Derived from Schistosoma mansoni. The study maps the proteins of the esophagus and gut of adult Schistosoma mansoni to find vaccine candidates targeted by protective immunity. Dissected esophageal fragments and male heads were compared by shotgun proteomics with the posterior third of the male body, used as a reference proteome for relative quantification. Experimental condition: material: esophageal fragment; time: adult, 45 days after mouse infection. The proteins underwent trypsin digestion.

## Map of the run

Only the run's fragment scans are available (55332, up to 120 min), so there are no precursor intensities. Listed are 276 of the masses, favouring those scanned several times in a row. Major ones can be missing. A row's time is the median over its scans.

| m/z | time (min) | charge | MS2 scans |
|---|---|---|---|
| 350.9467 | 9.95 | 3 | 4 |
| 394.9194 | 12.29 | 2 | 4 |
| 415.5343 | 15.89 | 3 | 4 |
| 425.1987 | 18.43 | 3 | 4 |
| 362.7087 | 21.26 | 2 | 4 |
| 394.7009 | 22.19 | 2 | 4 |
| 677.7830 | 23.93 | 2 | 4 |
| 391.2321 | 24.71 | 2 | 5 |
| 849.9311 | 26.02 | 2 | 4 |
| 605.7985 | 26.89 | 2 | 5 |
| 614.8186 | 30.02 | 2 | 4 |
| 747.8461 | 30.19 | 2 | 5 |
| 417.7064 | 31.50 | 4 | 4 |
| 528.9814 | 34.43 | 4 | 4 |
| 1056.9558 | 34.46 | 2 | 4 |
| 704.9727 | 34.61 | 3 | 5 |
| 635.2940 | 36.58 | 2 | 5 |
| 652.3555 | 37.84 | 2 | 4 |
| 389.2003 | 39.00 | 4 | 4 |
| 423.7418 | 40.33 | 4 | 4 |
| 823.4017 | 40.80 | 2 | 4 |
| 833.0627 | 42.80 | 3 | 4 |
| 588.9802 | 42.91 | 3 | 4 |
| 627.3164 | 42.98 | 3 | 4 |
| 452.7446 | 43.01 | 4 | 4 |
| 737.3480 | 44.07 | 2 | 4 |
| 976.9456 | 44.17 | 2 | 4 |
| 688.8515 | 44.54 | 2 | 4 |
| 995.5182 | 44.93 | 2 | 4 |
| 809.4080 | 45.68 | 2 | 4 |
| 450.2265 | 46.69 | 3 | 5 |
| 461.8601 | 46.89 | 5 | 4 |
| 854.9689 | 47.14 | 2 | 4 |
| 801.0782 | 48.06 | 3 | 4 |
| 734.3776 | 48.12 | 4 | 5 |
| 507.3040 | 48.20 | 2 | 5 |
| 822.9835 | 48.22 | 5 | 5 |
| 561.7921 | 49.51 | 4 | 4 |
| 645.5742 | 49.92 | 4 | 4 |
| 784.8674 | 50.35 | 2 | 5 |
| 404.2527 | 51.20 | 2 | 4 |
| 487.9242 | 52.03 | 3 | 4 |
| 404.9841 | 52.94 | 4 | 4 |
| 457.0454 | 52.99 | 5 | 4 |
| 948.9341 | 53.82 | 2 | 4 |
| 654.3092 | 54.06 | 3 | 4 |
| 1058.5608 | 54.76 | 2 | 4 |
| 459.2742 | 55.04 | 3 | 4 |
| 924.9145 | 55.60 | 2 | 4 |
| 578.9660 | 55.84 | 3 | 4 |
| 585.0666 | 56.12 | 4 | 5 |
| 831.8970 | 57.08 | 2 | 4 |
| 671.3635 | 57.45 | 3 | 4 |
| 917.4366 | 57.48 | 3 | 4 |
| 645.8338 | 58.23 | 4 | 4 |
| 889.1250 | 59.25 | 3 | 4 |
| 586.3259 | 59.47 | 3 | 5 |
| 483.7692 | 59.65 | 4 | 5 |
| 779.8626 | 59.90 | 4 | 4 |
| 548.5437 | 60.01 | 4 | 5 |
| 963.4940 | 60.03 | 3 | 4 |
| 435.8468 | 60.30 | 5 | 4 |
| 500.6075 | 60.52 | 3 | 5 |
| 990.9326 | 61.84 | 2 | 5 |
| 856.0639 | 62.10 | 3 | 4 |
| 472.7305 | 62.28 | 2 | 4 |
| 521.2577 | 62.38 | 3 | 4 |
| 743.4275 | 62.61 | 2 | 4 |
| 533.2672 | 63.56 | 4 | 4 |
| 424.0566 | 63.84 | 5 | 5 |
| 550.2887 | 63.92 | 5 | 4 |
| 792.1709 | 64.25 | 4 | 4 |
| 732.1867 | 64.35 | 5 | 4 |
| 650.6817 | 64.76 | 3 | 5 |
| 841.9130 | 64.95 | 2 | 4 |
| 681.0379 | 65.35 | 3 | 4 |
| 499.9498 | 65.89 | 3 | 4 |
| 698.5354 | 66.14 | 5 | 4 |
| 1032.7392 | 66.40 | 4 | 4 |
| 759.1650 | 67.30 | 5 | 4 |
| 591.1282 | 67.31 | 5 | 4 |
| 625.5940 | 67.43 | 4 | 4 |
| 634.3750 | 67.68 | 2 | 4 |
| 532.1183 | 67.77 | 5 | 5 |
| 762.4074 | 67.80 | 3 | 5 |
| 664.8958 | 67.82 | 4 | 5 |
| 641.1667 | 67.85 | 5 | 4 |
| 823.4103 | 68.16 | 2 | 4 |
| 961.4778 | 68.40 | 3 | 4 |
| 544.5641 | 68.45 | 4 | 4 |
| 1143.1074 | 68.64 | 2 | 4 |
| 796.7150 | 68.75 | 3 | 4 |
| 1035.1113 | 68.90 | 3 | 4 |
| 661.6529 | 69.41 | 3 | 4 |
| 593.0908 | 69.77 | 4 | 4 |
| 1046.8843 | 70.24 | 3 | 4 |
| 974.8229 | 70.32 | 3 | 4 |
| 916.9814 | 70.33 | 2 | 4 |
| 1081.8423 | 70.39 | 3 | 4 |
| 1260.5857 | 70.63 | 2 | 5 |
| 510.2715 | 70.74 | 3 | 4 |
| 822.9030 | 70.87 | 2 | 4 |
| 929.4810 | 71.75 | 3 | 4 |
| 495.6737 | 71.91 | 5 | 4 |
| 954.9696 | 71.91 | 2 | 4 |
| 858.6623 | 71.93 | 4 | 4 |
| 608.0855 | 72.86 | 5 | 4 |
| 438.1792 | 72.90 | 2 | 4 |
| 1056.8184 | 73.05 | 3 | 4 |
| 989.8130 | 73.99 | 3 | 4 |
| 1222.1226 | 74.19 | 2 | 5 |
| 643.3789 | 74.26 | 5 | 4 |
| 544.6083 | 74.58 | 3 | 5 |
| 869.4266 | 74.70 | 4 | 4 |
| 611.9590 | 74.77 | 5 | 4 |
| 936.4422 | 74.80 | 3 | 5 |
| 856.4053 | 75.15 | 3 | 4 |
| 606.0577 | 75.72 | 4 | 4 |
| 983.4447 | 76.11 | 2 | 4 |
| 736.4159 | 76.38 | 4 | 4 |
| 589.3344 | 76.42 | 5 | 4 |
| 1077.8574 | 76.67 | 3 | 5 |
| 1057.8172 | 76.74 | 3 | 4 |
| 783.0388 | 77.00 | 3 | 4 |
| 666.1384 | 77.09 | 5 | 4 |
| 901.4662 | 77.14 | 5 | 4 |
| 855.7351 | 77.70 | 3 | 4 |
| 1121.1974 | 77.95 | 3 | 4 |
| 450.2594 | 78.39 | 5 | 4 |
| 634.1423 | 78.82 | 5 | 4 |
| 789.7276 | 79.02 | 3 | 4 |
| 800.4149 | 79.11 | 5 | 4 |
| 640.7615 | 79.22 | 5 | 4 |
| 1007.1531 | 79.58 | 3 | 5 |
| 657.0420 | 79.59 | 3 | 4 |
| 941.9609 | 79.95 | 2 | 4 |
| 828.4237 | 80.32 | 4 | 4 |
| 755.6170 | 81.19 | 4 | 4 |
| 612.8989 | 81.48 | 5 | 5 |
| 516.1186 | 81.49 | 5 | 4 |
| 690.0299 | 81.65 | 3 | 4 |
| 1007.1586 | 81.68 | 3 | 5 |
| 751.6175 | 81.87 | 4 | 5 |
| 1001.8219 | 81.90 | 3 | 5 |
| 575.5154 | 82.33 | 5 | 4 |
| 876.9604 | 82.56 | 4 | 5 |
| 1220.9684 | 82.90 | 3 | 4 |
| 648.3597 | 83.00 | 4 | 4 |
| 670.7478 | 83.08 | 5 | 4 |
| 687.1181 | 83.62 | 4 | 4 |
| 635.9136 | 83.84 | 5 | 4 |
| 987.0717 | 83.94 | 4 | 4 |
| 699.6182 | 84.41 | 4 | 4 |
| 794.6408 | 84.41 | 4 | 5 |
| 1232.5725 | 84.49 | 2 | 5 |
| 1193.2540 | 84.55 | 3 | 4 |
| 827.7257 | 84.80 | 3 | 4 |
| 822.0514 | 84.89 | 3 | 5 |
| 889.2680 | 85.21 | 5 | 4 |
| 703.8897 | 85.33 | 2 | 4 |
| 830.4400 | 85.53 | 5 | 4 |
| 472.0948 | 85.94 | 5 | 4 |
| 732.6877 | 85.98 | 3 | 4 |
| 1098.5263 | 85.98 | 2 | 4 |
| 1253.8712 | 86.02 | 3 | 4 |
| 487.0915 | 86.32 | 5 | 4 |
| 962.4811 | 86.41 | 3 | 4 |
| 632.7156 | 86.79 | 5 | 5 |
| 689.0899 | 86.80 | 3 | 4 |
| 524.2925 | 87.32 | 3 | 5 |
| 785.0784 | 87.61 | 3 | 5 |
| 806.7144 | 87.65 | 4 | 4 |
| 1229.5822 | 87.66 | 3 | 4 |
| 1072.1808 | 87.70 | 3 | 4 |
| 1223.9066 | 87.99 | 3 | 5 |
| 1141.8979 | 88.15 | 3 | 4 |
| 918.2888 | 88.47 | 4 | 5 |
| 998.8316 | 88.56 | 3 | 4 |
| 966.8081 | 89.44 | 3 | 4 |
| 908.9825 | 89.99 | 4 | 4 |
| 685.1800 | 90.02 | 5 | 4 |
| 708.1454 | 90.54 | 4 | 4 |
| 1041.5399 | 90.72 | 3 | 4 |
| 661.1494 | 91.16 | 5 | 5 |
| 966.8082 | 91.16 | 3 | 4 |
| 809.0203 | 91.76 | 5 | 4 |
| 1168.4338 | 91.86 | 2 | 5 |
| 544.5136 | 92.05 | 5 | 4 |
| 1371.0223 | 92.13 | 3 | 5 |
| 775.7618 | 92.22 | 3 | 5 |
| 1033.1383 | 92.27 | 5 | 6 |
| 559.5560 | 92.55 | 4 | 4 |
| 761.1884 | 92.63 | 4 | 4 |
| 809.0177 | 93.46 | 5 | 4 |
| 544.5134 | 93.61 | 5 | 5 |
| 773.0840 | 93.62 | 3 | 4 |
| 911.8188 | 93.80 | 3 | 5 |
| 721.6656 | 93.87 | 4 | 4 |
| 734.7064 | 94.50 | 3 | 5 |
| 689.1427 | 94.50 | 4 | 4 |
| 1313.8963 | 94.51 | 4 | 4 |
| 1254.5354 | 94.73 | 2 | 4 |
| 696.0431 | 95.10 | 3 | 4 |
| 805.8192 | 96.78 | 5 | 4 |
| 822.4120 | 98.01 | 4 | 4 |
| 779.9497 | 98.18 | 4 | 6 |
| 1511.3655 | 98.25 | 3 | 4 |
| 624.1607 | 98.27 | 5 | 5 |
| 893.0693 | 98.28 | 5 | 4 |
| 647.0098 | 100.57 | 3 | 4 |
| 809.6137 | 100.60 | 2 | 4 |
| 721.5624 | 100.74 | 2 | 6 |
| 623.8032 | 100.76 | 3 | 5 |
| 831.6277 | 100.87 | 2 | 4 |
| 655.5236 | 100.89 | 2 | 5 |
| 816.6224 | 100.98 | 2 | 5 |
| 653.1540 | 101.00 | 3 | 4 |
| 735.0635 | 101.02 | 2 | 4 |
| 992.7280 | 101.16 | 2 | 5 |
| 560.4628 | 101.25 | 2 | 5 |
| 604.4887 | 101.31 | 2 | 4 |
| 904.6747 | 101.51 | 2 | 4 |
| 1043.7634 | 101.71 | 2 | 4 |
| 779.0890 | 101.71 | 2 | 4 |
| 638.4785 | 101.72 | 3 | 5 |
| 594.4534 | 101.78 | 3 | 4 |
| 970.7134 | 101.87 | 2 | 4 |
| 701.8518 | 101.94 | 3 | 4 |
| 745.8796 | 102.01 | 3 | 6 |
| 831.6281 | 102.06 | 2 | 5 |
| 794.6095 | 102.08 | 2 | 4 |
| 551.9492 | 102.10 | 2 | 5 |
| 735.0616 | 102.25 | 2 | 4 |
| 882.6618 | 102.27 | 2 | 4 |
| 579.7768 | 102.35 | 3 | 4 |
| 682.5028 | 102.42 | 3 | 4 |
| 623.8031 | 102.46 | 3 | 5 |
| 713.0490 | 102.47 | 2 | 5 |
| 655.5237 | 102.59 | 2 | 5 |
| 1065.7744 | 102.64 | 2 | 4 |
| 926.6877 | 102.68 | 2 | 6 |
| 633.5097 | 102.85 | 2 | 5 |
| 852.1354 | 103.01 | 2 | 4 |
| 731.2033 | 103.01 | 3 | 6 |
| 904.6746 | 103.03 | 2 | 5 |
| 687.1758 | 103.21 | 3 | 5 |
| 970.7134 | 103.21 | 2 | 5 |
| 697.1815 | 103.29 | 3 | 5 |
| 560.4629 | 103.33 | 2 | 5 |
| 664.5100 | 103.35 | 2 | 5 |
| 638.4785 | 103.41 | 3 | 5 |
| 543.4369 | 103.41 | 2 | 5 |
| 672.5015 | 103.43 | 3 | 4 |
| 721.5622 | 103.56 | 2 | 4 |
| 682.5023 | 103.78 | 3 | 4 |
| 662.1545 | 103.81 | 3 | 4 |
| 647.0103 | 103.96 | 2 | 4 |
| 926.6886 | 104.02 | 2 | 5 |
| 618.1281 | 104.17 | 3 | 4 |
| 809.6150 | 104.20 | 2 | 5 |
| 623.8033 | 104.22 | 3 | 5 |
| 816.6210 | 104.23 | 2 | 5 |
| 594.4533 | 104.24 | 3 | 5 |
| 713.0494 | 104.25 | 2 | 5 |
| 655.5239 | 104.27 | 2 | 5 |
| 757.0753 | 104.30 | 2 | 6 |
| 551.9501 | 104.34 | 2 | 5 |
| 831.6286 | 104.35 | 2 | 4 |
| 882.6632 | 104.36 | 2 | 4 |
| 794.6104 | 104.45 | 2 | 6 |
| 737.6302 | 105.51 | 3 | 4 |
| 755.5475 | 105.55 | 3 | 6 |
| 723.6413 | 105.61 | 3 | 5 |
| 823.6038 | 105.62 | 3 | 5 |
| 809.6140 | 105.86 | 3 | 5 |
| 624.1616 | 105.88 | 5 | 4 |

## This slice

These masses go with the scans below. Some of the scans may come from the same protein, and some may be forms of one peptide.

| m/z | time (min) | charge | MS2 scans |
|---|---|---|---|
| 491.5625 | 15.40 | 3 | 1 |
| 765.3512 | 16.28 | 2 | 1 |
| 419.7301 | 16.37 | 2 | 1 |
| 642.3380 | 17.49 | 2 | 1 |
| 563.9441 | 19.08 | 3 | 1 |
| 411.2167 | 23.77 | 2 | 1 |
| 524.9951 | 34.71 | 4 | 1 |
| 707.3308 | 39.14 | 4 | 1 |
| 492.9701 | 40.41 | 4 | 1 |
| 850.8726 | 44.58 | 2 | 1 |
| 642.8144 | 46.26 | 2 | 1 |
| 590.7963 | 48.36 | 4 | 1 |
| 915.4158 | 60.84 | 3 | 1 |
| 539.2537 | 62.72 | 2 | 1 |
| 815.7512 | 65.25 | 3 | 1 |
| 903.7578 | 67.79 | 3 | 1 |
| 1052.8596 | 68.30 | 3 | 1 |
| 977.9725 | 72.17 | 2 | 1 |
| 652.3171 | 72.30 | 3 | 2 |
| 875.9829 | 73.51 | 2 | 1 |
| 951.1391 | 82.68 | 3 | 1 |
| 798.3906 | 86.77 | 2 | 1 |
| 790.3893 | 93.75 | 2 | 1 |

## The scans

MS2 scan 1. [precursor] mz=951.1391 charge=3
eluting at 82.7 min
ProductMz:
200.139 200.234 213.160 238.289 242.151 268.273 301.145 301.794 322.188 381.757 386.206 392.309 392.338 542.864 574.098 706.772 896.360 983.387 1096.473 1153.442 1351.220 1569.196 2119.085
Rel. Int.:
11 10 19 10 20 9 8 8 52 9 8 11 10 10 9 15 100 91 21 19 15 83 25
Fragment annotation:
322.188,y2 +FR
896.360,y7
983.387,y8 +S
1096.473,y9 +L
213.160,b2 +VL
242.151,int. QI
Interpretation: VLLGVQISC[Carbamidomethyl]ELTNLTNLSPSC[Carbamidomethyl]DDFR
Chance of being right: 60%
Source protein: UPF0587 protein (G4VMI8), if the peptide is right

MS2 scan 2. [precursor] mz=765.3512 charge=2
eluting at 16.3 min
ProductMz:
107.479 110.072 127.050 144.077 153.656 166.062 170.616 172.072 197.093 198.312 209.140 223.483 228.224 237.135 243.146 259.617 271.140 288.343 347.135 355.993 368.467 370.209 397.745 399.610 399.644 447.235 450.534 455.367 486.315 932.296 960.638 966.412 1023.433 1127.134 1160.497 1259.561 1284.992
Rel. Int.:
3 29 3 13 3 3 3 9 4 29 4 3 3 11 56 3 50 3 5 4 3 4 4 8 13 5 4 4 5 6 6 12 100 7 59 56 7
Fragment annotation:
447.235,y4
966.412,y9
1023.433,y10 +G
1160.497,y11 +H
1259.561,y12 +V
172.072,b1 +[Carbamidomethyl]-N
271.140,b2 +V
370.209,b3 +V
144.077,a1
243.146,a2
209.140,int. VH-CO
237.135,int. VH
110.072,immonium H
Interpretation: [Carbamidomethyl]-NVVHGSDSTESANR
Chance of being right: 35%
Source protein: Nucleoside diphosphate kinase (Smp_092750, A0A3Q0KJ78), if the peptide is right

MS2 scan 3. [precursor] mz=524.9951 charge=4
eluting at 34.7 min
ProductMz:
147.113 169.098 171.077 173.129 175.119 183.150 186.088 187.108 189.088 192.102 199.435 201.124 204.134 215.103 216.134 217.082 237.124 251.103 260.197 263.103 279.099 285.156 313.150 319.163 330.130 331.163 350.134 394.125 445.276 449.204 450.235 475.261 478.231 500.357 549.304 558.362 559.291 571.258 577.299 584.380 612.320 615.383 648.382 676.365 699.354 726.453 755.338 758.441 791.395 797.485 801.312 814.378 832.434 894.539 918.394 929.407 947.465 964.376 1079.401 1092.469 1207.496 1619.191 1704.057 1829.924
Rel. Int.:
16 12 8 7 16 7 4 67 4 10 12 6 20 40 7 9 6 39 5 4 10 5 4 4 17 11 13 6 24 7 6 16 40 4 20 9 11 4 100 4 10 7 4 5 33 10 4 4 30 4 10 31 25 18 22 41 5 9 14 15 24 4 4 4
Fragment annotation:
147.113,y1 +K
204.134,y2 +G
319.163,y3 +D
475.261,y4 +R
612.320,y5 +H
699.354,y6 +S
814.378,y7 +D
929.407,y8 +D
1092.469,y9 +Y
1207.496,y10 +D
216.134,b2 +KS
331.163,b3 +D
478.231,b4 +F
577.299,b5 +V
676.365,b6 +V
791.395,b7 +D
187.108,y2-NH3
313.150,b3-H2O
559.291,b5-H2O
450.235,a4
549.304,a5
215.103,int. VD
251.103,int. DY-CO
263.103,int. DF
279.099,int. DY
330.130,int. DVD
350.134,int. SDF
394.125,int. DYD
449.204,int. SDFV
Interpretation: KSDFVVDVDYDDSHRDGK
Chance of being right: 99%
Source protein: Aquaporin-9 (A0A5K4F7U6)
Likely also present: TDGC[Carbamidomethyl]DIVIR (2+, m/z 524.76): y1 175.119, b2 217.082, y4 500.357, y5 615.383, y7 832.434, y8 947.465

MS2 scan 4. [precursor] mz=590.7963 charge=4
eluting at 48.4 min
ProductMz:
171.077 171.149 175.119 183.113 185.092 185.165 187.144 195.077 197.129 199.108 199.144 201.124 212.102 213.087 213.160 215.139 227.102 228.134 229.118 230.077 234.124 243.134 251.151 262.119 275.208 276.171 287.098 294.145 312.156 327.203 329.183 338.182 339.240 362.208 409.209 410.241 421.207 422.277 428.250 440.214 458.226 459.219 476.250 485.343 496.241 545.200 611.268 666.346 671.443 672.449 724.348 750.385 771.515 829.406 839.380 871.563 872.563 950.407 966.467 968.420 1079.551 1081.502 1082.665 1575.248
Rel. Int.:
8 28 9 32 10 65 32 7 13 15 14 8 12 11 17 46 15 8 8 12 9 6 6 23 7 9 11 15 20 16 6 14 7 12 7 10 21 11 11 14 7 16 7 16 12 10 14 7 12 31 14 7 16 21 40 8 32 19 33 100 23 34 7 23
Fragment annotation:
275.208,y2 +KK
422.277,y3 +F
666.346,y5 +ED
829.406,y6 +Y
966.467,y7 +H
1079.551,y8 +I
199.144,b2 +VV
327.203,b3 +Q
428.250,b4 +T
410.241,b4-H2O
171.149,a2
Interpretation: VVQTLDPENDGIIHYEDFKK
Chance of being right: 90%
Source protein: Putative rab (A0A3Q0KCU2)

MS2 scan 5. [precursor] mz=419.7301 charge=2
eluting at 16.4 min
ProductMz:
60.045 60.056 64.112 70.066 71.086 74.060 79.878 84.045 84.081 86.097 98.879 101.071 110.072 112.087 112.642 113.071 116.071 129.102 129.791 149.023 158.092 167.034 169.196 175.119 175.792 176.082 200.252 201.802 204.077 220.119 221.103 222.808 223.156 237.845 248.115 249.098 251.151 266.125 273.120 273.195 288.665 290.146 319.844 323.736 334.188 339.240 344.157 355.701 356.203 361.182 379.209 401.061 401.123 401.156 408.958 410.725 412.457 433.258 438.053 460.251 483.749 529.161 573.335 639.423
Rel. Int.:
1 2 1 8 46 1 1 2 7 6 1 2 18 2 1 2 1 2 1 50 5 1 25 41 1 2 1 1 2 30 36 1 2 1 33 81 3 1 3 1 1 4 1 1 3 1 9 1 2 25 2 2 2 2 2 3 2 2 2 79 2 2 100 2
Fragment annotation:
175.119,y1 +R
290.146,y2 +D
361.182,y3 +A
460.251,y4 +V
573.335,y5 +I
355.701,y6 2+ +H
266.125,b2 +QH
379.209,b3 +I
158.092,y1-NH3
273.120,y2-NH3
344.157,y3-NH3
248.115,b2-H2O
249.098,b2-NH3
101.071,a1
410.725,precursor-H2O 2+
223.156,int. HI-CO
251.151,int. HI
84.045,immonium Q-NH3
86.097,immonium L/I
110.072,immonium H
112.087,immonium R-NH3
Interpretation: QHIVADR
Chance of being right: 99%
Source protein: Aquaporin-9 (A0A5K4F7U6)

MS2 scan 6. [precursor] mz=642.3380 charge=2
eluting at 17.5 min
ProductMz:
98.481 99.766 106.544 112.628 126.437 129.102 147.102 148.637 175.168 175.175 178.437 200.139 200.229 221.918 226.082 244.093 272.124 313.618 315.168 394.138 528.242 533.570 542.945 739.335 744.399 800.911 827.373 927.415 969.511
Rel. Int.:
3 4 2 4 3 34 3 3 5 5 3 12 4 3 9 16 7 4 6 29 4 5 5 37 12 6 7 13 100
Fragment annotation:
744.399,y7
969.511,y10 +PGA
200.139,b2 +AK
315.168,b3 +D
Interpretation: AKDPGATPGQSVR
Chance of being right: 85%
Source protein: Splicing factor 3b, subunit 1-related (A0A3Q0KNI0)

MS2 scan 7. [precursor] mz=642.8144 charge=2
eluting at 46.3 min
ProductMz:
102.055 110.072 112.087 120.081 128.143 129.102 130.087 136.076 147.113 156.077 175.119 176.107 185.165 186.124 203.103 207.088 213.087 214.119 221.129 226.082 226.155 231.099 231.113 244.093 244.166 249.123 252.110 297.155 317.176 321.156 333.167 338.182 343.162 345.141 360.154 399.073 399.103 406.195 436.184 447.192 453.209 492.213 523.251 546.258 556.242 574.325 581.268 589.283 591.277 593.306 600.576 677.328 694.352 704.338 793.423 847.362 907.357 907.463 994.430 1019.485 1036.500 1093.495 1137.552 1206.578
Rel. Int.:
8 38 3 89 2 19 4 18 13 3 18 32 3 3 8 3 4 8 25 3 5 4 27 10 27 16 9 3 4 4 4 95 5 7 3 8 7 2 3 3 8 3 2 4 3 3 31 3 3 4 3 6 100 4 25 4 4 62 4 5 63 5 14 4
Fragment annotation:
175.119,y1 +R
338.182,y2 +Y
453.209,y3 +D
581.268,y4 +Q
694.352,y5 +L
793.423,y6 +V
907.463,y7 +N
1036.500,y8 +E
1137.552,y9 +T
249.123,b2 +FT
492.213,b4 +EN
591.277,b5 +V
321.156,y2-NH3
436.184,y3-NH3
677.328,y5-NH3
1019.485,y8-NH3
231.113,b2-H2O
360.154,b3-H2O
221.129,a2
186.124,int. NV-CO
203.103,int. TE-CO
213.087,int. TE-H2O
214.119,int. NV
226.082,int. EN-H2O
231.099,int. TE
244.093,int. EN
343.162,int. ENV
345.141,int. TEN
102.055,immonium E
112.087,immonium R-NH3
120.081,immonium F
136.076,immonium Y
Interpretation: FTENVLQDYR
Chance of being right: 99%
Source protein: Protein MON2 homolog (A0A3Q0KVL3)

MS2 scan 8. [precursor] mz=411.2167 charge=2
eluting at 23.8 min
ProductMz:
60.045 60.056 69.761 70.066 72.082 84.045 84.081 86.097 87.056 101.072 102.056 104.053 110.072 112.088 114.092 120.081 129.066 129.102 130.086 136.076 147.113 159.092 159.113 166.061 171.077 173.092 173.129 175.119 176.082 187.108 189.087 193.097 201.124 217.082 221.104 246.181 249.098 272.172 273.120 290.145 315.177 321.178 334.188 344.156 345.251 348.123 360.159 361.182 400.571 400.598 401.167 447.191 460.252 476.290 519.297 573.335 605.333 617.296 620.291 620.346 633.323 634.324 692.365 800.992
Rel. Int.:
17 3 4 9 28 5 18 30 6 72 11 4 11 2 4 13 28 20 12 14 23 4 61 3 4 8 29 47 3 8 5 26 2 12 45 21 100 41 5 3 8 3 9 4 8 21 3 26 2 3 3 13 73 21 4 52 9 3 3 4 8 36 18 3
Relative to scan 5, this peptide measures about 17.03 Da lighter. Recurring here: scan 5's y1, y2, y3, y4 and y5. Shifted by that mass: scan 5's b2 to 249.098.
Fragment annotation:
175.119,y1 +R
290.145,y2 +D
361.182,y3 +A
460.252,y4 +V
573.335,y5 +I
249.098,b2 +[Gln->pyro-Glu]-QH
273.120,y2-NH3
344.156,y3-NH3
84.045,a1
221.104,a2
334.188,a3
72.082,immonium V
86.097,immonium L/I
101.072,immonium Q
110.072,immonium H
112.088,immonium R-NH3
Interpretation: [Gln->pyro-Glu]-QHIVADR
Chance of being right: 90%
Source protein: Aquaporin-9 (A0A5K4F7U6)
Likely also present: GASEMVVK (2+, m/z 410.72): b2 129.066, y1 147.113, y2 246.181, y3 345.251, y4 476.290, y5 605.333, y6 692.365

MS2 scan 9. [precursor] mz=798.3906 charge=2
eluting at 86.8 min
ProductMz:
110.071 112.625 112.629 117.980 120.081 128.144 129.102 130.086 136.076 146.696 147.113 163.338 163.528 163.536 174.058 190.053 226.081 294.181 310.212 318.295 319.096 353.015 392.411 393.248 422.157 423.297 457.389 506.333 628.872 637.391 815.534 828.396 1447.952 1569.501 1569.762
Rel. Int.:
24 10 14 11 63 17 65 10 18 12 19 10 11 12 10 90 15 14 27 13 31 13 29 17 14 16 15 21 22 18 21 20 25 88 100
Fragment annotation:
147.113,y1 +K
294.181,y2 +F
393.248,y3 +V
506.333,y4 +L
815.534,y7 +PLV
190.053,b1 +[Acetyl]-M[Oxidation]
319.096,b2 +E
129.102,y1-H2O
130.086,y1-NH3
310.212,int. PLV
423.297,int. PLVL
120.081,immonium F
Interpretation: [Acetyl]-M[Oxidation]EMTDDPLVLVFK
Chance of being right: 95%
Source protein: Putative rab (A0A3Q0KCU2)

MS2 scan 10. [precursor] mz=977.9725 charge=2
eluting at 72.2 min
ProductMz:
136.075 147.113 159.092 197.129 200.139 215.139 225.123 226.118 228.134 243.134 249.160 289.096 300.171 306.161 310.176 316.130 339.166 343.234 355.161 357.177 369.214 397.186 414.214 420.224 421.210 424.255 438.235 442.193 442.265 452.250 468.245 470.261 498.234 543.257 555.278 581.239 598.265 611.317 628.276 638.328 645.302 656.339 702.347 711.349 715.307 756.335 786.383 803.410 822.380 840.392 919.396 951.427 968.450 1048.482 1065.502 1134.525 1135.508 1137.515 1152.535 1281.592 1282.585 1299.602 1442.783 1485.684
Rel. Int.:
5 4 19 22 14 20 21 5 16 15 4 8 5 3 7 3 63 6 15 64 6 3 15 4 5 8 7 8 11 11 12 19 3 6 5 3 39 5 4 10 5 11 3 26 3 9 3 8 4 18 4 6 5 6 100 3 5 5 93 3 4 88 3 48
Fragment annotation:
147.113,y1 +K
310.176,y2 +Y
438.235,y3 +Q
598.265,y4 +C[Carbamidomethyl]
711.349,y5 +L
840.392,y6 +E
968.450,y7 +Q
1065.502,y8 +P
1152.535,y9 +S
1299.602,y10 +F
1485.684,y11 +W
243.134,b2 +EI
357.177,b3 +N
470.261,b4 +L
656.339,b5 +W
803.410,b6 +F
420.224,y3-H2O
421.210,y3-NH3
581.239,y4-NH3
822.380,y6-H2O
951.427,y7-NH3
1048.482,y8-NH3
1134.525,y9-H2O
1135.508,y9-NH3
1281.592,y10-H2O
1282.585,y10-NH3
225.123,b2-H2O
339.166,b3-H2O
452.250,b4-H2O
638.328,b5-H2O
786.383,b6-NH3
215.139,a2
442.265,a4
200.139,int. IN-CO
226.118,int. PQ
228.134,int. IN
289.096,int. C[Carbamidomethyl]Q
300.171,int. LW
355.161,int. PQE
414.214,int. NLW
442.193,int. SPQE
468.245,int. PQEL
628.276,int. PQELC[Carbamidomethyl]
756.335,int. PQELC[Carbamidomethyl]Q
136.075,immonium Y
159.092,immonium W
Interpretation: EINLWFSPQELC[Carbamidomethyl]QYK
Chance of being right: 99%
Source protein: Nucleoside diphosphate kinase (Smp_092750, A0A3Q0KJ78)

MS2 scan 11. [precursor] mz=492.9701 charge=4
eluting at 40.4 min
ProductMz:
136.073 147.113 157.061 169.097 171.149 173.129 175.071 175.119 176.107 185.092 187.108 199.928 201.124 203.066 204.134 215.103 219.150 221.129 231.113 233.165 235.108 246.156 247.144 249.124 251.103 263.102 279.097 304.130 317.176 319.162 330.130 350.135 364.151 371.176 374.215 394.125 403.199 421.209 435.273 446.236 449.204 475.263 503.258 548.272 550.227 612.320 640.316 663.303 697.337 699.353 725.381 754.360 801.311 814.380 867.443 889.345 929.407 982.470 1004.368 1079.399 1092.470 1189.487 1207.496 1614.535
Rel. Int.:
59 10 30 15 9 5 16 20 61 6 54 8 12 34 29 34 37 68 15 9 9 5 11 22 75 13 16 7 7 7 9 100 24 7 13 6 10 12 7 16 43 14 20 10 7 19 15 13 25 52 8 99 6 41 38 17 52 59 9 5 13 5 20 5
Relative to scan 3, this peptide measures about 128.10 Da lighter. Shared peaks include that scan's y3, y4, y5, y6, y7, y8, y9 and y10. Shifted by that mass: that scan's b3 to 203.066 (b2 here), b4 to 350.135 (b3 here), b5 to 449.204 (b4 here), b6 to 548.272 (b5 here), b7 to 663.303 (b6 here).
Fragment annotation:
147.113,y1 +K
204.134,y2 +G
319.162,y3 +D
475.263,y4 +R
612.320,y5 +H
699.353,y6 +S
814.380,y7 +D
929.407,y8 +D
1092.470,y9 +Y
1207.496,y10 +D
203.066,b2 +SD
350.135,b3 +F
449.204,b4 +V
548.272,b5 +V
663.303,b6 +D
187.108,y2-NH3
1189.487,y10-H2O
175.071,a2
421.209,a4
330.130,int. DVD
394.125,int. DYD
136.073,immonium Y
Interpretation: SDFVVDVDYDDSHRDGK
Chance of being right: 99%
Source protein: Aquaporin-9 (A0A5K4F7U6)
Likely also present: FTTFDLGGHEQAR (3+, m/z 493.57): y1 175.119, y2 246.156, b2 249.124, y3 374.215, y4 503.258, y5 640.316, y6 697.337, y7 754.360, y8 867.443, y9 982.470

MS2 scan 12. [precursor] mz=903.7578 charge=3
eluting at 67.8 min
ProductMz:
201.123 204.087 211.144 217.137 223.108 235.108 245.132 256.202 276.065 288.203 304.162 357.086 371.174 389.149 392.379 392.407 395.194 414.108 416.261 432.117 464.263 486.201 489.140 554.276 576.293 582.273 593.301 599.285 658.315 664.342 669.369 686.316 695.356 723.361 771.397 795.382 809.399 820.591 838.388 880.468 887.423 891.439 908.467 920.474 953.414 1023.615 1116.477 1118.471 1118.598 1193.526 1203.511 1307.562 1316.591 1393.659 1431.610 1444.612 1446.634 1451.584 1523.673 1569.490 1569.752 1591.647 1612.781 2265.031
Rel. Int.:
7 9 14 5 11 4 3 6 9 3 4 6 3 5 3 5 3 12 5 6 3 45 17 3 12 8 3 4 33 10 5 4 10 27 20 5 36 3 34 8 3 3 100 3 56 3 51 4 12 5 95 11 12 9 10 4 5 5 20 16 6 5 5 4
Fragment annotation:
288.203,y2 +IR
416.261,y3 +Q
576.293,y4 +C[Carbamidomethyl]
723.361,y5 +F
838.388,y6 +D
953.414,y7 +D
1116.477,y8 +Y
1203.511,y9 +S
1316.591,y10 +L
1431.610,y11 +D
1591.647,y12 +C[Carbamidomethyl]
2265.031,y18
245.132,b2 +IM
582.273,b5 +AEH
695.356,b6 +L
809.399,b7 +N
908.467,b8 +V
1118.598,b10 +PL
1393.659,b12 +C[Carbamidomethyl]D
891.439,b8-NH3
217.137,a2
554.276,a5
880.468,a8
201.123,int. LS
211.144,int. PL
276.065,int. C[Carbamidomethyl]D
371.174,int. PLC[Carbamidomethyl]
389.149,int. LC[Carbamidomethyl]D
464.263,int. HLNV
486.201,int. PLC[Carbamidomethyl]D
599.285,int. PLC[Carbamidomethyl]DL
686.316,int. PLC[Carbamidomethyl]DLS
Interpretation: IMAEHLNVPLC[Carbamidomethyl]DLSYDDFC[Carbamidomethyl]QIR
Chance of being right: 99%
Source protein: Acetyltransferase-related (G4VTW0)

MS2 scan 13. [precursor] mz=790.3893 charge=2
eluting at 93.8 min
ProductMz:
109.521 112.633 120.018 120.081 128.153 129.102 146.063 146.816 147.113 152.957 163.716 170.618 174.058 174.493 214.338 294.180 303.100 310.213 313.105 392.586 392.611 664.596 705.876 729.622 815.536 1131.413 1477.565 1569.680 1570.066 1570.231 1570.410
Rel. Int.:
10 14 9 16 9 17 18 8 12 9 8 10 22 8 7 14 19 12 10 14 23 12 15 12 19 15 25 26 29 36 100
Compared with scan 9, this peptide measures about 16.00 Da lighter. Recurring here: that scan's y1, y2 and y7. Moved by the same mass: scan 9's b2 to 303.100.
Fragment annotation:
147.113,y1 +K
294.180,y2 +F
815.536,y7
174.058,b1 +[Acetyl]-M
303.100,b2 +E
129.102,y1-H2O
146.063,a1
310.213,int. PLV
120.081,immonium F
Interpretation: [Acetyl]-MEMTDDPLVLVFK
Chance of being right: 90%
Source protein: Putative rab (A0A3Q0KCU2)

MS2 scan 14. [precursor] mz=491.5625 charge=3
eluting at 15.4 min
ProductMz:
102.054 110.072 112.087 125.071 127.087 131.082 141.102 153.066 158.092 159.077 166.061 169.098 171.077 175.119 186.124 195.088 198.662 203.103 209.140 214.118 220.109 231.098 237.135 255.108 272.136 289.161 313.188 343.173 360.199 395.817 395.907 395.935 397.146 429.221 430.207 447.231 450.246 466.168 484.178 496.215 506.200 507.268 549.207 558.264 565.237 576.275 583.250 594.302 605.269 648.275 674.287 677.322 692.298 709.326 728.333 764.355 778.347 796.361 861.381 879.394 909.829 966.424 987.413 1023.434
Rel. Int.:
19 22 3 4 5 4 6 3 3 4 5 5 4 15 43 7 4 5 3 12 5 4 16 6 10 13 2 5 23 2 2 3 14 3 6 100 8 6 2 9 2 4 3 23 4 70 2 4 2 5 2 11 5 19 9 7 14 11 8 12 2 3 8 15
Fragment annotation:
175.119,y1 +R
289.161,y2 +N
360.199,y3 +A
447.231,y4 +S
576.275,y5 +E
677.322,y6 +T
764.355,y7 +S
1023.434,y10 +GSD
214.118,b2 +NV
313.188,b3 +V
450.246,b4 +H
507.268,b5 +G
594.302,b6 +S
709.326,b7 +D
796.361,b8 +S
158.092,y1-NH3
272.136,y2-NH3
343.173,y3-NH3
429.221,y4-H2O
430.207,y4-NH3
558.264,y5-H2O
692.298,b7-NH3
778.347,b8-H2O
186.124,a2
131.082,int. SA-CO
159.077,int. SA
195.088,int. HG
203.103,int. TE-CO
209.140,int. VH-CO
231.098,int. TE
237.135,int. VH
397.146,int. HGSD
102.054,immonium E
110.072,immonium H
112.087,immonium R-NH3
Interpretation: NVVHGSDSTESANR
Chance of being right: 99%
Source protein: Nucleoside diphosphate kinase (Smp_092750, A0A3Q0KJ78)

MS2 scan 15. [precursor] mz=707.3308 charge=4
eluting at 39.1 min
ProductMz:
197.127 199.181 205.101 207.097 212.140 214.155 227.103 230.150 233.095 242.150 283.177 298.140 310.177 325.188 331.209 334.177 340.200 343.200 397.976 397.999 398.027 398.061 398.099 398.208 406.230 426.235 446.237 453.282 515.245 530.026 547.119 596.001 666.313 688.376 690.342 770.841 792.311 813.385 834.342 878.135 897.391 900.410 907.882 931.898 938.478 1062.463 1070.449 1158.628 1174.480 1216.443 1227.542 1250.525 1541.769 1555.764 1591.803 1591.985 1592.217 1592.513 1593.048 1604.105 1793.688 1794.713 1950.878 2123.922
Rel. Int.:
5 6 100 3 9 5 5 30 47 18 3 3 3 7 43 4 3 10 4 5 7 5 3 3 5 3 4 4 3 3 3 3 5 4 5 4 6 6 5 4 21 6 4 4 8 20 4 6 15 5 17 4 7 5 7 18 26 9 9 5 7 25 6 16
Fragment annotation:
331.209,y3 +VGR
446.237,y4 +D
897.391,y7 +YC[Carbamidomethyl]Q
2123.922,y19
1062.463,y19 2+
233.095,b2 +TM
205.101,a2
298.140,int. PEA
343.200,int. LGAT
426.235,int. KPEA
Interpretation: TMLGATKPEASC[Carbamidomethyl]PGSIRGDYC[Carbamidomethyl]QDVGR
Chance of being right: 60%
Source protein: Nucleoside diphosphate kinase (Smp_092750, A0A3Q0KJ78), if the peptide is right
Likely also present: QLNC[Carbamidomethyl]SFMETSAK (2+, m/z 708.32): b2 242.150, y4 406.230, y6 666.313, y7 813.385, y8 900.410, y10 1174.480

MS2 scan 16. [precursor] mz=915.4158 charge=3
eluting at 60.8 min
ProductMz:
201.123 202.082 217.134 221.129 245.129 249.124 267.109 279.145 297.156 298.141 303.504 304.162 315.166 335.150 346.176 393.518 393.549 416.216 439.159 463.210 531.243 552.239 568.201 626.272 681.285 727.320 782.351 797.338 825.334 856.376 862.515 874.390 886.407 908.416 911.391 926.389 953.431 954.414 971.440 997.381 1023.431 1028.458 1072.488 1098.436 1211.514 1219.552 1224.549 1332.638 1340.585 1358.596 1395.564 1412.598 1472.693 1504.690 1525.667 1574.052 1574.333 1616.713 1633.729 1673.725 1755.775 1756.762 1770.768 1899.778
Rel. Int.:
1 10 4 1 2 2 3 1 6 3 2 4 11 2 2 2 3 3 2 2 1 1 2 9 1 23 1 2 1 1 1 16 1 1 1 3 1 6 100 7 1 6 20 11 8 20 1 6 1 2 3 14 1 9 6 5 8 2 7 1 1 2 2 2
Fragment annotation:
335.150,y2 +C[Carbamidomethyl]R
463.210,y3 +Q
626.272,y4 +Y
727.320,y5 +T
874.390,y6 +F
971.440,y7 +P
1072.488,y8 +T
1219.552,y9 +F
1332.638,y10 +I
1504.690,y12 +GD
1633.729,y13 +E
202.082,b2 +NS
315.166,b3 +L
416.216,b4 +T
1412.598,b13
1525.667,b14 +I
856.376,y6-H2O
953.431,y7-H2O
954.414,y7-NH3
1616.713,y13-NH3
297.156,b3-H2O
298.141,b3-NH3
1395.564,b13-NH3
1755.775,b16-H2O
1756.762,b16-NH3
201.123,int. SL
217.134,int. PF-CO
221.129,int. FT-CO
245.129,int. PF
249.124,int. FT
267.109,int. EH
346.176,int. FTP
439.159,int. HEGD
Interpretation: NSLTSDNIEHEGDIFTPFTYQC[Carbamidomethyl]R
Chance of being right: 99%
Source protein: Acetyltransferase-related (G4VTW0)

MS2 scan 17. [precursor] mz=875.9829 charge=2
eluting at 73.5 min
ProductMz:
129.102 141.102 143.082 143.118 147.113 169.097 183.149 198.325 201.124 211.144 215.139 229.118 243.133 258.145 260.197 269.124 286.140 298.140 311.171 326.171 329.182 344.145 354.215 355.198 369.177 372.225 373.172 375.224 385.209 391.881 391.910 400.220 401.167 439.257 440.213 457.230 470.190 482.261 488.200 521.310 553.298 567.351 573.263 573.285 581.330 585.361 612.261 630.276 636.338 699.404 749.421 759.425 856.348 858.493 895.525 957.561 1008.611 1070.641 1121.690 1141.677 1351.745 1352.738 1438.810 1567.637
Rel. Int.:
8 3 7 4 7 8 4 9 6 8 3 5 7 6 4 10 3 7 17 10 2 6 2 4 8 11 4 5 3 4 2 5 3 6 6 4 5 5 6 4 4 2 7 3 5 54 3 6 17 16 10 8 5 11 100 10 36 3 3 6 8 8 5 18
Fragment annotation:
147.113,y1 +K
260.197,y2 +L
375.224,y3 +D
585.361,y5 +PL
699.404,y6 +N
895.525,y8 +PV
1008.611,y9 +L
1121.690,y10 +I
1351.745,y12 +DD
143.082,b2 +AA
400.220,b5 +SGI
630.276,b7 +DD
129.102,y1-H2O
567.351,y5-H2O
439.257,y8-H2O 2+
269.124,b4-H2O
612.261,b7-H2O
372.225,a5
183.149,int. LP-CO
201.124,int. ID-CO
211.144,int. LP
229.118,int. ID
258.145,int. SGI
286.140,int. GID
311.171,int. PVN
326.171,int. PLD
329.182,int. ASGI
344.145,int. IDD
373.172,int. SGID
401.167,int. GIDD
440.213,int. NPLD
457.230,int. IDDI
521.310,int. PVNPL
636.338,int. PVNPLD
1352.738,y12 iso1
Interpretation: AASGIDDILPVNPLDLK
Chance of being right: 99%
Source protein: Protein MON2 homolog (A0A3Q0KVL3)
Likely also present: IEAPAEALVVGDLIDVK (2+, m/z 876.49): b2 243.133, b5 482.261, y7 759.425, y8 858.493, y9 957.561, y10 1070.641, y11 1141.677, y14 1438.810

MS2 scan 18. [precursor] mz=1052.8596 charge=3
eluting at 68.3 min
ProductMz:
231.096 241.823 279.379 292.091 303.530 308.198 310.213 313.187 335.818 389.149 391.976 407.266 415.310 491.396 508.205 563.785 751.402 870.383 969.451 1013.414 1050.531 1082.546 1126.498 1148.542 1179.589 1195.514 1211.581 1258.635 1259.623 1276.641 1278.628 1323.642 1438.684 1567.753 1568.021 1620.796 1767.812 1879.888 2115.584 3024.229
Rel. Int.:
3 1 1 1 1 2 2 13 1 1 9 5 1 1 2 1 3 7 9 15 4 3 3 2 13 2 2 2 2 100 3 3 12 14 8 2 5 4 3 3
Fragment annotation:
870.383,y7
969.451,y8 +V
1082.546,y9 +I
1179.589,y10 +P
1276.641,y11 +P
313.187,b3 +AQI
1050.531,b9
1323.642,b11 +C[Carbamidomethyl]I
1438.684,b12 +D
1767.812,b15 +VTE
1258.635,y11-H2O
1259.623,y11-NH3
1620.796,b14-H2O
231.096,int. TE
308.198,int. IPP
310.213,int. PIV
389.149,int. C[Carbamidomethyl]ID
407.266,int. PPIV
508.205,int. TENY
Interpretation: AQILPNHFEC[Carbamidomethyl]IDVTEIPPIVTENYSEK
Chance of being right: 90%
Source protein: Acetyltransferase-related (G4VTW0)

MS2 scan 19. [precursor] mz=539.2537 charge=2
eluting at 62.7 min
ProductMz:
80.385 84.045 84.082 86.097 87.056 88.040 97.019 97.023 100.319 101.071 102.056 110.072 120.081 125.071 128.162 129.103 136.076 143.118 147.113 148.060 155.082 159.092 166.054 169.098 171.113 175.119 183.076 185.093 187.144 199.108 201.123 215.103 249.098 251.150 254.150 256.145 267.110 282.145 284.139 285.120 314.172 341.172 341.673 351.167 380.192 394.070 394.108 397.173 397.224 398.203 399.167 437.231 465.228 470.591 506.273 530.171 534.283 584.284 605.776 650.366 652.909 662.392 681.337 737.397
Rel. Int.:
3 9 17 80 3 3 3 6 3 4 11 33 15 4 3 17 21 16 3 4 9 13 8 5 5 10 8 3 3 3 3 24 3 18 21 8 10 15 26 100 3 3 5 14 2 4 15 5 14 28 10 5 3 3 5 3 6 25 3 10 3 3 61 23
Fragment annotation:
148.060,y1 +E
285.120,y2 +H
398.203,y3 +I
584.284,y4 +W
681.337,y5 +P
341.172,y5 2+
183.076,b2 +[Gln->pyro-Glu]-QA
282.145,b3 +V
397.173,b4 +D
267.110,y2-H2O
380.192,y3-H2O
84.045,a1
155.082,a2
254.150,a3
143.118,int. AV-CO
171.113,int. AV
215.103,int. VD
251.150,int. IH
256.145,int. PW-CO
284.139,int. PW
397.224,int. PWI
399.167,int. DPW
437.231,int. WIH
534.283,int. PWIH
86.097,immonium L/I
88.040,immonium D
101.071,immonium Q
102.056,immonium E
110.072,immonium H
159.092,immonium W
Interpretation: [Gln->pyro-Glu]-QAVDPWIHE
Chance of being right: 99%
Source protein: Nucleoside diphosphate kinase (Smp_092750, A0A3Q0KJ78)

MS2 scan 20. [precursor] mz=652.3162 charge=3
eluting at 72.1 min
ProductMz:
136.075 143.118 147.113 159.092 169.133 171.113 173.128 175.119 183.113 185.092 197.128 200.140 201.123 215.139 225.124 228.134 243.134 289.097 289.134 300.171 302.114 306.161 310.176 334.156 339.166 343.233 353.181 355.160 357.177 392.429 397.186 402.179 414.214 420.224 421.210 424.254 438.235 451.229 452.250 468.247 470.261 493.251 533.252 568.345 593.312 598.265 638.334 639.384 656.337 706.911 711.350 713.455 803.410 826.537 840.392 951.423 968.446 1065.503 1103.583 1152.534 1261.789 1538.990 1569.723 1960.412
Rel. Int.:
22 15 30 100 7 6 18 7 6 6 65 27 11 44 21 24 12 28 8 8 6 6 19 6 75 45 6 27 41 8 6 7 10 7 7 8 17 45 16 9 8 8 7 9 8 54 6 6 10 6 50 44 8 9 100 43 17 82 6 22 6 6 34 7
The same neutral mass as scan 10, in a different charge state and at about the same time. Recurring here: scan 10's y2, y3, y4, y5, y6, y7, y8 and y9.
Fragment annotation:
147.113,y1 +K
310.176,y2 +Y
438.235,y3 +Q
598.265,y4 +C[Carbamidomethyl]
711.350,y5 +L
840.392,y6 +E
968.446,y7 +Q
1065.503,y8 +P
533.252,y8 2+
1152.534,y9 +S
243.134,b2 +EI
357.177,b3 +N
470.261,b4 +L
656.337,b5 +W
803.410,b6 +F
420.224,y3-H2O
421.210,y3-NH3
951.423,y7-NH3
225.124,b2-H2O
339.166,b3-H2O
452.250,b4-H2O
638.334,b5-H2O
215.139,a2
185.092,int. SP
200.140,int. IN-CO
228.134,int. IN
289.097,int. C[Carbamidomethyl]Q
300.171,int. LW
306.161,int. WF-CO
334.156,int. WF
355.160,int. PQE
402.179,int. LC[Carbamidomethyl]Q
414.214,int. NLW
468.247,int. PQEL
136.075,immonium Y
159.092,immonium W
Interpretation: EINLWFSPQELC[Carbamidomethyl]QYK
Chance of being right: 99%
Source protein: Nucleoside diphosphate kinase (Smp_092750, A0A3Q0KJ78)

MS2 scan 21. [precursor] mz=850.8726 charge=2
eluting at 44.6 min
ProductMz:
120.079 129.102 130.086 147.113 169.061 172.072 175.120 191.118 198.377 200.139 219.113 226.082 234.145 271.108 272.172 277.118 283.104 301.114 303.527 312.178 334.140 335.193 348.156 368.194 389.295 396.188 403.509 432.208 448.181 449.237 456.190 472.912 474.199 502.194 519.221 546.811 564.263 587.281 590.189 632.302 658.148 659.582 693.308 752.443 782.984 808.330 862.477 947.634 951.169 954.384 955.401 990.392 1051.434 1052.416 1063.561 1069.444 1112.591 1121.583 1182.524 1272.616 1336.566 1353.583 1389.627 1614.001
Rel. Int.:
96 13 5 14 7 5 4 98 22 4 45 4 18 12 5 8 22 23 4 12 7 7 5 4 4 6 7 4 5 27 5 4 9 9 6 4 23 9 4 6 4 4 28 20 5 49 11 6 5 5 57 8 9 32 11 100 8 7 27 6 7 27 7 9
Fragment annotation:
147.113,y1 +K
234.145,y2 +S
335.193,y3 +T
449.237,y4 +N
564.263,y5 +D
693.308,y6 +E
808.330,y7 +D
955.401,y8 +F
1069.444,y9 +N
1182.524,y10 +I
1353.583,y12 +GN
219.113,b2 +AF
348.156,b3 +E
519.221,b5 +GN
632.302,b6 +I
129.102,y1-H2O
130.086,y1-NH3
432.208,y4-NH3
1051.434,y9-H2O
1052.416,y9-NH3
1336.566,y12-NH3
502.194,b5-NH3
191.118,a2
172.072,int. GN
277.118,int. FE
334.140,int. FEG
448.181,int. FEGN
120.079,immonium F
Interpretation: AFEGNINFDEDNTSK
Chance of being right: 99%
Source protein: Putative rab (A0A3Q0KCU2)
Likely also present: ENGQC[Carbamidomethyl]SC[Carbamidomethyl]LPNVIGPR (2+, m/z 850.90): y1 175.120, y2 272.172, b3 301.114, y7 752.443, y10 1112.591, y11 1272.616

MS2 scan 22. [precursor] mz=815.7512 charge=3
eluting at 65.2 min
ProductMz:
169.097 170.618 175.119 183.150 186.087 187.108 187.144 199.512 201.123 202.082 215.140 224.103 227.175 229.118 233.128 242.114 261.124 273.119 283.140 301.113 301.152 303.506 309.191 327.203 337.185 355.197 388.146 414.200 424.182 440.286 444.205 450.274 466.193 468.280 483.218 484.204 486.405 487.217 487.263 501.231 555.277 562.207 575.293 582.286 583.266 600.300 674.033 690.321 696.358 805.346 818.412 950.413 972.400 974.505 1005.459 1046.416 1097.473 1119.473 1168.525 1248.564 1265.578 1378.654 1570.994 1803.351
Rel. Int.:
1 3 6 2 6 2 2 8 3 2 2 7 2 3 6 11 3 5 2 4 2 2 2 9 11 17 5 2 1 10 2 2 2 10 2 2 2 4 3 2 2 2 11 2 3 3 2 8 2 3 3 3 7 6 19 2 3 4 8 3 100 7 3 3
Fragment annotation:
575.293,y5
690.321,y6 +D
805.346,y7 +D
1005.459,y9 +SL
1168.525,y10 +Y
1265.578,y11 +P
1378.654,y12 +L
818.412,y15 2+ +GSI
187.108,b2 +VS
301.152,b3 +N
487.217,b5 +AD
600.300,b6 +I
1248.564,y11-NH3
169.097,b2-H2O
283.140,b3-H2O
582.286,b6-H2O
583.266,b6-NH3
696.358,b7-NH3
186.087,int. NA
201.123,int. SI
202.082,int. SN
224.103,int. PGS-H2O
227.175,int. II
229.118,int. DI
233.128,int. PY-CO
242.114,int. PGS
261.124,int. PY
273.119,int. SNA
301.113,int. NAD
355.197,int. IPGS
388.146,int. SNAD
414.200,int. NADI
468.280,int. PGSIL
Interpretation: VSNADIIPGSILPYSLDDSGHFK
Chance of being right: 99%
Source protein: UPF0587 protein (G4VMI8)

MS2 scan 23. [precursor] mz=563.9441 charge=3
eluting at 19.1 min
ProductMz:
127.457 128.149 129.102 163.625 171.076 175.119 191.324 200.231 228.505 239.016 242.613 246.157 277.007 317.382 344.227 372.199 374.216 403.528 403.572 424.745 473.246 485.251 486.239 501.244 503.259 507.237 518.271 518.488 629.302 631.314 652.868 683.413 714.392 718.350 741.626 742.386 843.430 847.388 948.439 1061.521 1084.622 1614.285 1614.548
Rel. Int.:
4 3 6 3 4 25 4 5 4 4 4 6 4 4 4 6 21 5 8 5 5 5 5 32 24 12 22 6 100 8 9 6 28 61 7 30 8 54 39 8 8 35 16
Fragment annotation:
175.119,y1 +R
246.157,y2 +A
374.216,y3 +Q
503.259,y4 +E
631.314,y5 +Q
718.350,y6 +S
847.388,y7 +E
948.439,y8 +T
1061.521,y9 +L
372.199,b3 +RTN
501.244,b4 +E
629.302,b5 +Q
742.386,b6 +L
843.430,b7 +T
485.251,y4-H2O
242.613,b4-NH3 2+
473.246,a4
714.392,a6
Interpretation: RTNEQLTESQEQAR
Chance of being right: 99%
Source protein: Putative rab (A0A3Q0KCU2)

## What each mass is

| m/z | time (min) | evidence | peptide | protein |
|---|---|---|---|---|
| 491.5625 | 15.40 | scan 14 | NVVHGSDSTESANR | Smp_092750 |
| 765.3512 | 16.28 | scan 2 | [Carbamidomethyl]-NVVHGSDSTESANR (only a guess) | Smp_092750, if the peptide is right |
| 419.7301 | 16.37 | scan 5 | QHIVADR | Aquaporin-9 (A0A5K4F7U6) |
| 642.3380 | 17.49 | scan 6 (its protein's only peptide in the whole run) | AKDPGATPGQSVR | Splicing factor 3b, subunit 1-related (A0A3Q0KNI0) (rests on one peptide) |
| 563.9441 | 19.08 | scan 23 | RTNEQLTESQEQAR | Putative rab (A0A3Q0KCU2) |
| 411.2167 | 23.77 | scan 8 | [Gln->pyro-Glu]-QHIVADR | Aquaporin-9 (A0A5K4F7U6) |
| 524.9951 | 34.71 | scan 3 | KSDFVVDVDYDDSHRDGK | Aquaporin-9 (A0A5K4F7U6) |
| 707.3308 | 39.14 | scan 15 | TMLGATKPEASC[Carbamidomethyl]PGSIRGDYC[Carbamidomethyl]QDVGR (uncertain) | Smp_092750, if the peptide is right |
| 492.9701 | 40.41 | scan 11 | SDFVVDVDYDDSHRDGK | Aquaporin-9 (A0A5K4F7U6) |
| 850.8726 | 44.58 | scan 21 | AFEGNINFDEDNTSK | Putative rab (A0A3Q0KCU2) |
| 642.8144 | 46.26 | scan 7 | FTENVLQDYR | Protein MON2 homolog (A0A3Q0KVL3) |
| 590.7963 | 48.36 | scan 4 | VVQTLDPENDGIIHYEDFKK | Putative rab (A0A3Q0KCU2) |
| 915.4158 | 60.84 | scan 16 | NSLTSDNIEHEGDIFTPFTYQC[Carbamidomethyl]R | Acetyltransferase-related (G4VTW0) |
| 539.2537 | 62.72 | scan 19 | [Gln->pyro-Glu]-QAVDPWIHE | Smp_092750 |
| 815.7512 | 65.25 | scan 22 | VSNADIIPGSILPYSLDDSGHFK | UPF0587 protein (G4VMI8) |
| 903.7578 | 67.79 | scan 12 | IMAEHLNVPLC[Carbamidomethyl]DLSYDDFC[Carbamidomethyl]QIR | Acetyltransferase-related (G4VTW0) |
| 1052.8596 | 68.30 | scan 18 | AQILPNHFEC[Carbamidomethyl]IDVTEIPPIVTENYSEK | Acetyltransferase-related (G4VTW0) |
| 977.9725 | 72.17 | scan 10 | EINLWFSPQELC[Carbamidomethyl]QYK | Smp_092750 |
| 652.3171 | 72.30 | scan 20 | EINLWFSPQELC[Carbamidomethyl]QYK | Smp_092750 |
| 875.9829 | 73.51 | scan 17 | AASGIDDILPVNPLDLK | Protein MON2 homolog (A0A3Q0KVL3) |
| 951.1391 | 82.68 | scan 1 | VLLGVQISC[Carbamidomethyl]ELTNLTNLSPSC[Carbamidomethyl]DDFR (uncertain) | UPF0587 protein (G4VMI8), if the peptide is right |
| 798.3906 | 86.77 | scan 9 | [Acetyl]-M[Oxidation]EMTDDPLVLVFK | Putative rab (A0A3Q0KCU2) |
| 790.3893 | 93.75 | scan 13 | [Acetyl]-MEMTDDPLVLVFK | Putative rab (A0A3Q0KCU2) |

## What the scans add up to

- Scans 3, 5, 8 and 11: 3 peptides of Aquaporin-9 (A0A5K4F7U6). These scans cover residues 12-18 and 279-296 of its 304 residues.
- Scans 4, 9, 13, 21 and 23: 4 peptides of Putative rab (A0A3Q0KCU2). These scans cover residues 1-13, 57-91 and 323-336 of its 506 residues.
- Scans 7 and 17: 2 peptides of Protein MON2 homolog (A0A3Q0KVL3). These scans cover residues 12-21 and 196-212 of its 1982 residues.
- Scans 10, 14, 19 and 20: 3 peptides of Nucleoside diphosphate kinase (Smp_092750, A0A3Q0KJ78). These scans cover residues 106-143 of its 143 residues. Scans 2 and 15 may belong here too.
- Scans 12, 16 and 18: 3 peptides of Acetyltransferase-related (G4VTW0). These scans cover residues 19-41, 302-323 and 591-617 of its 640 residues.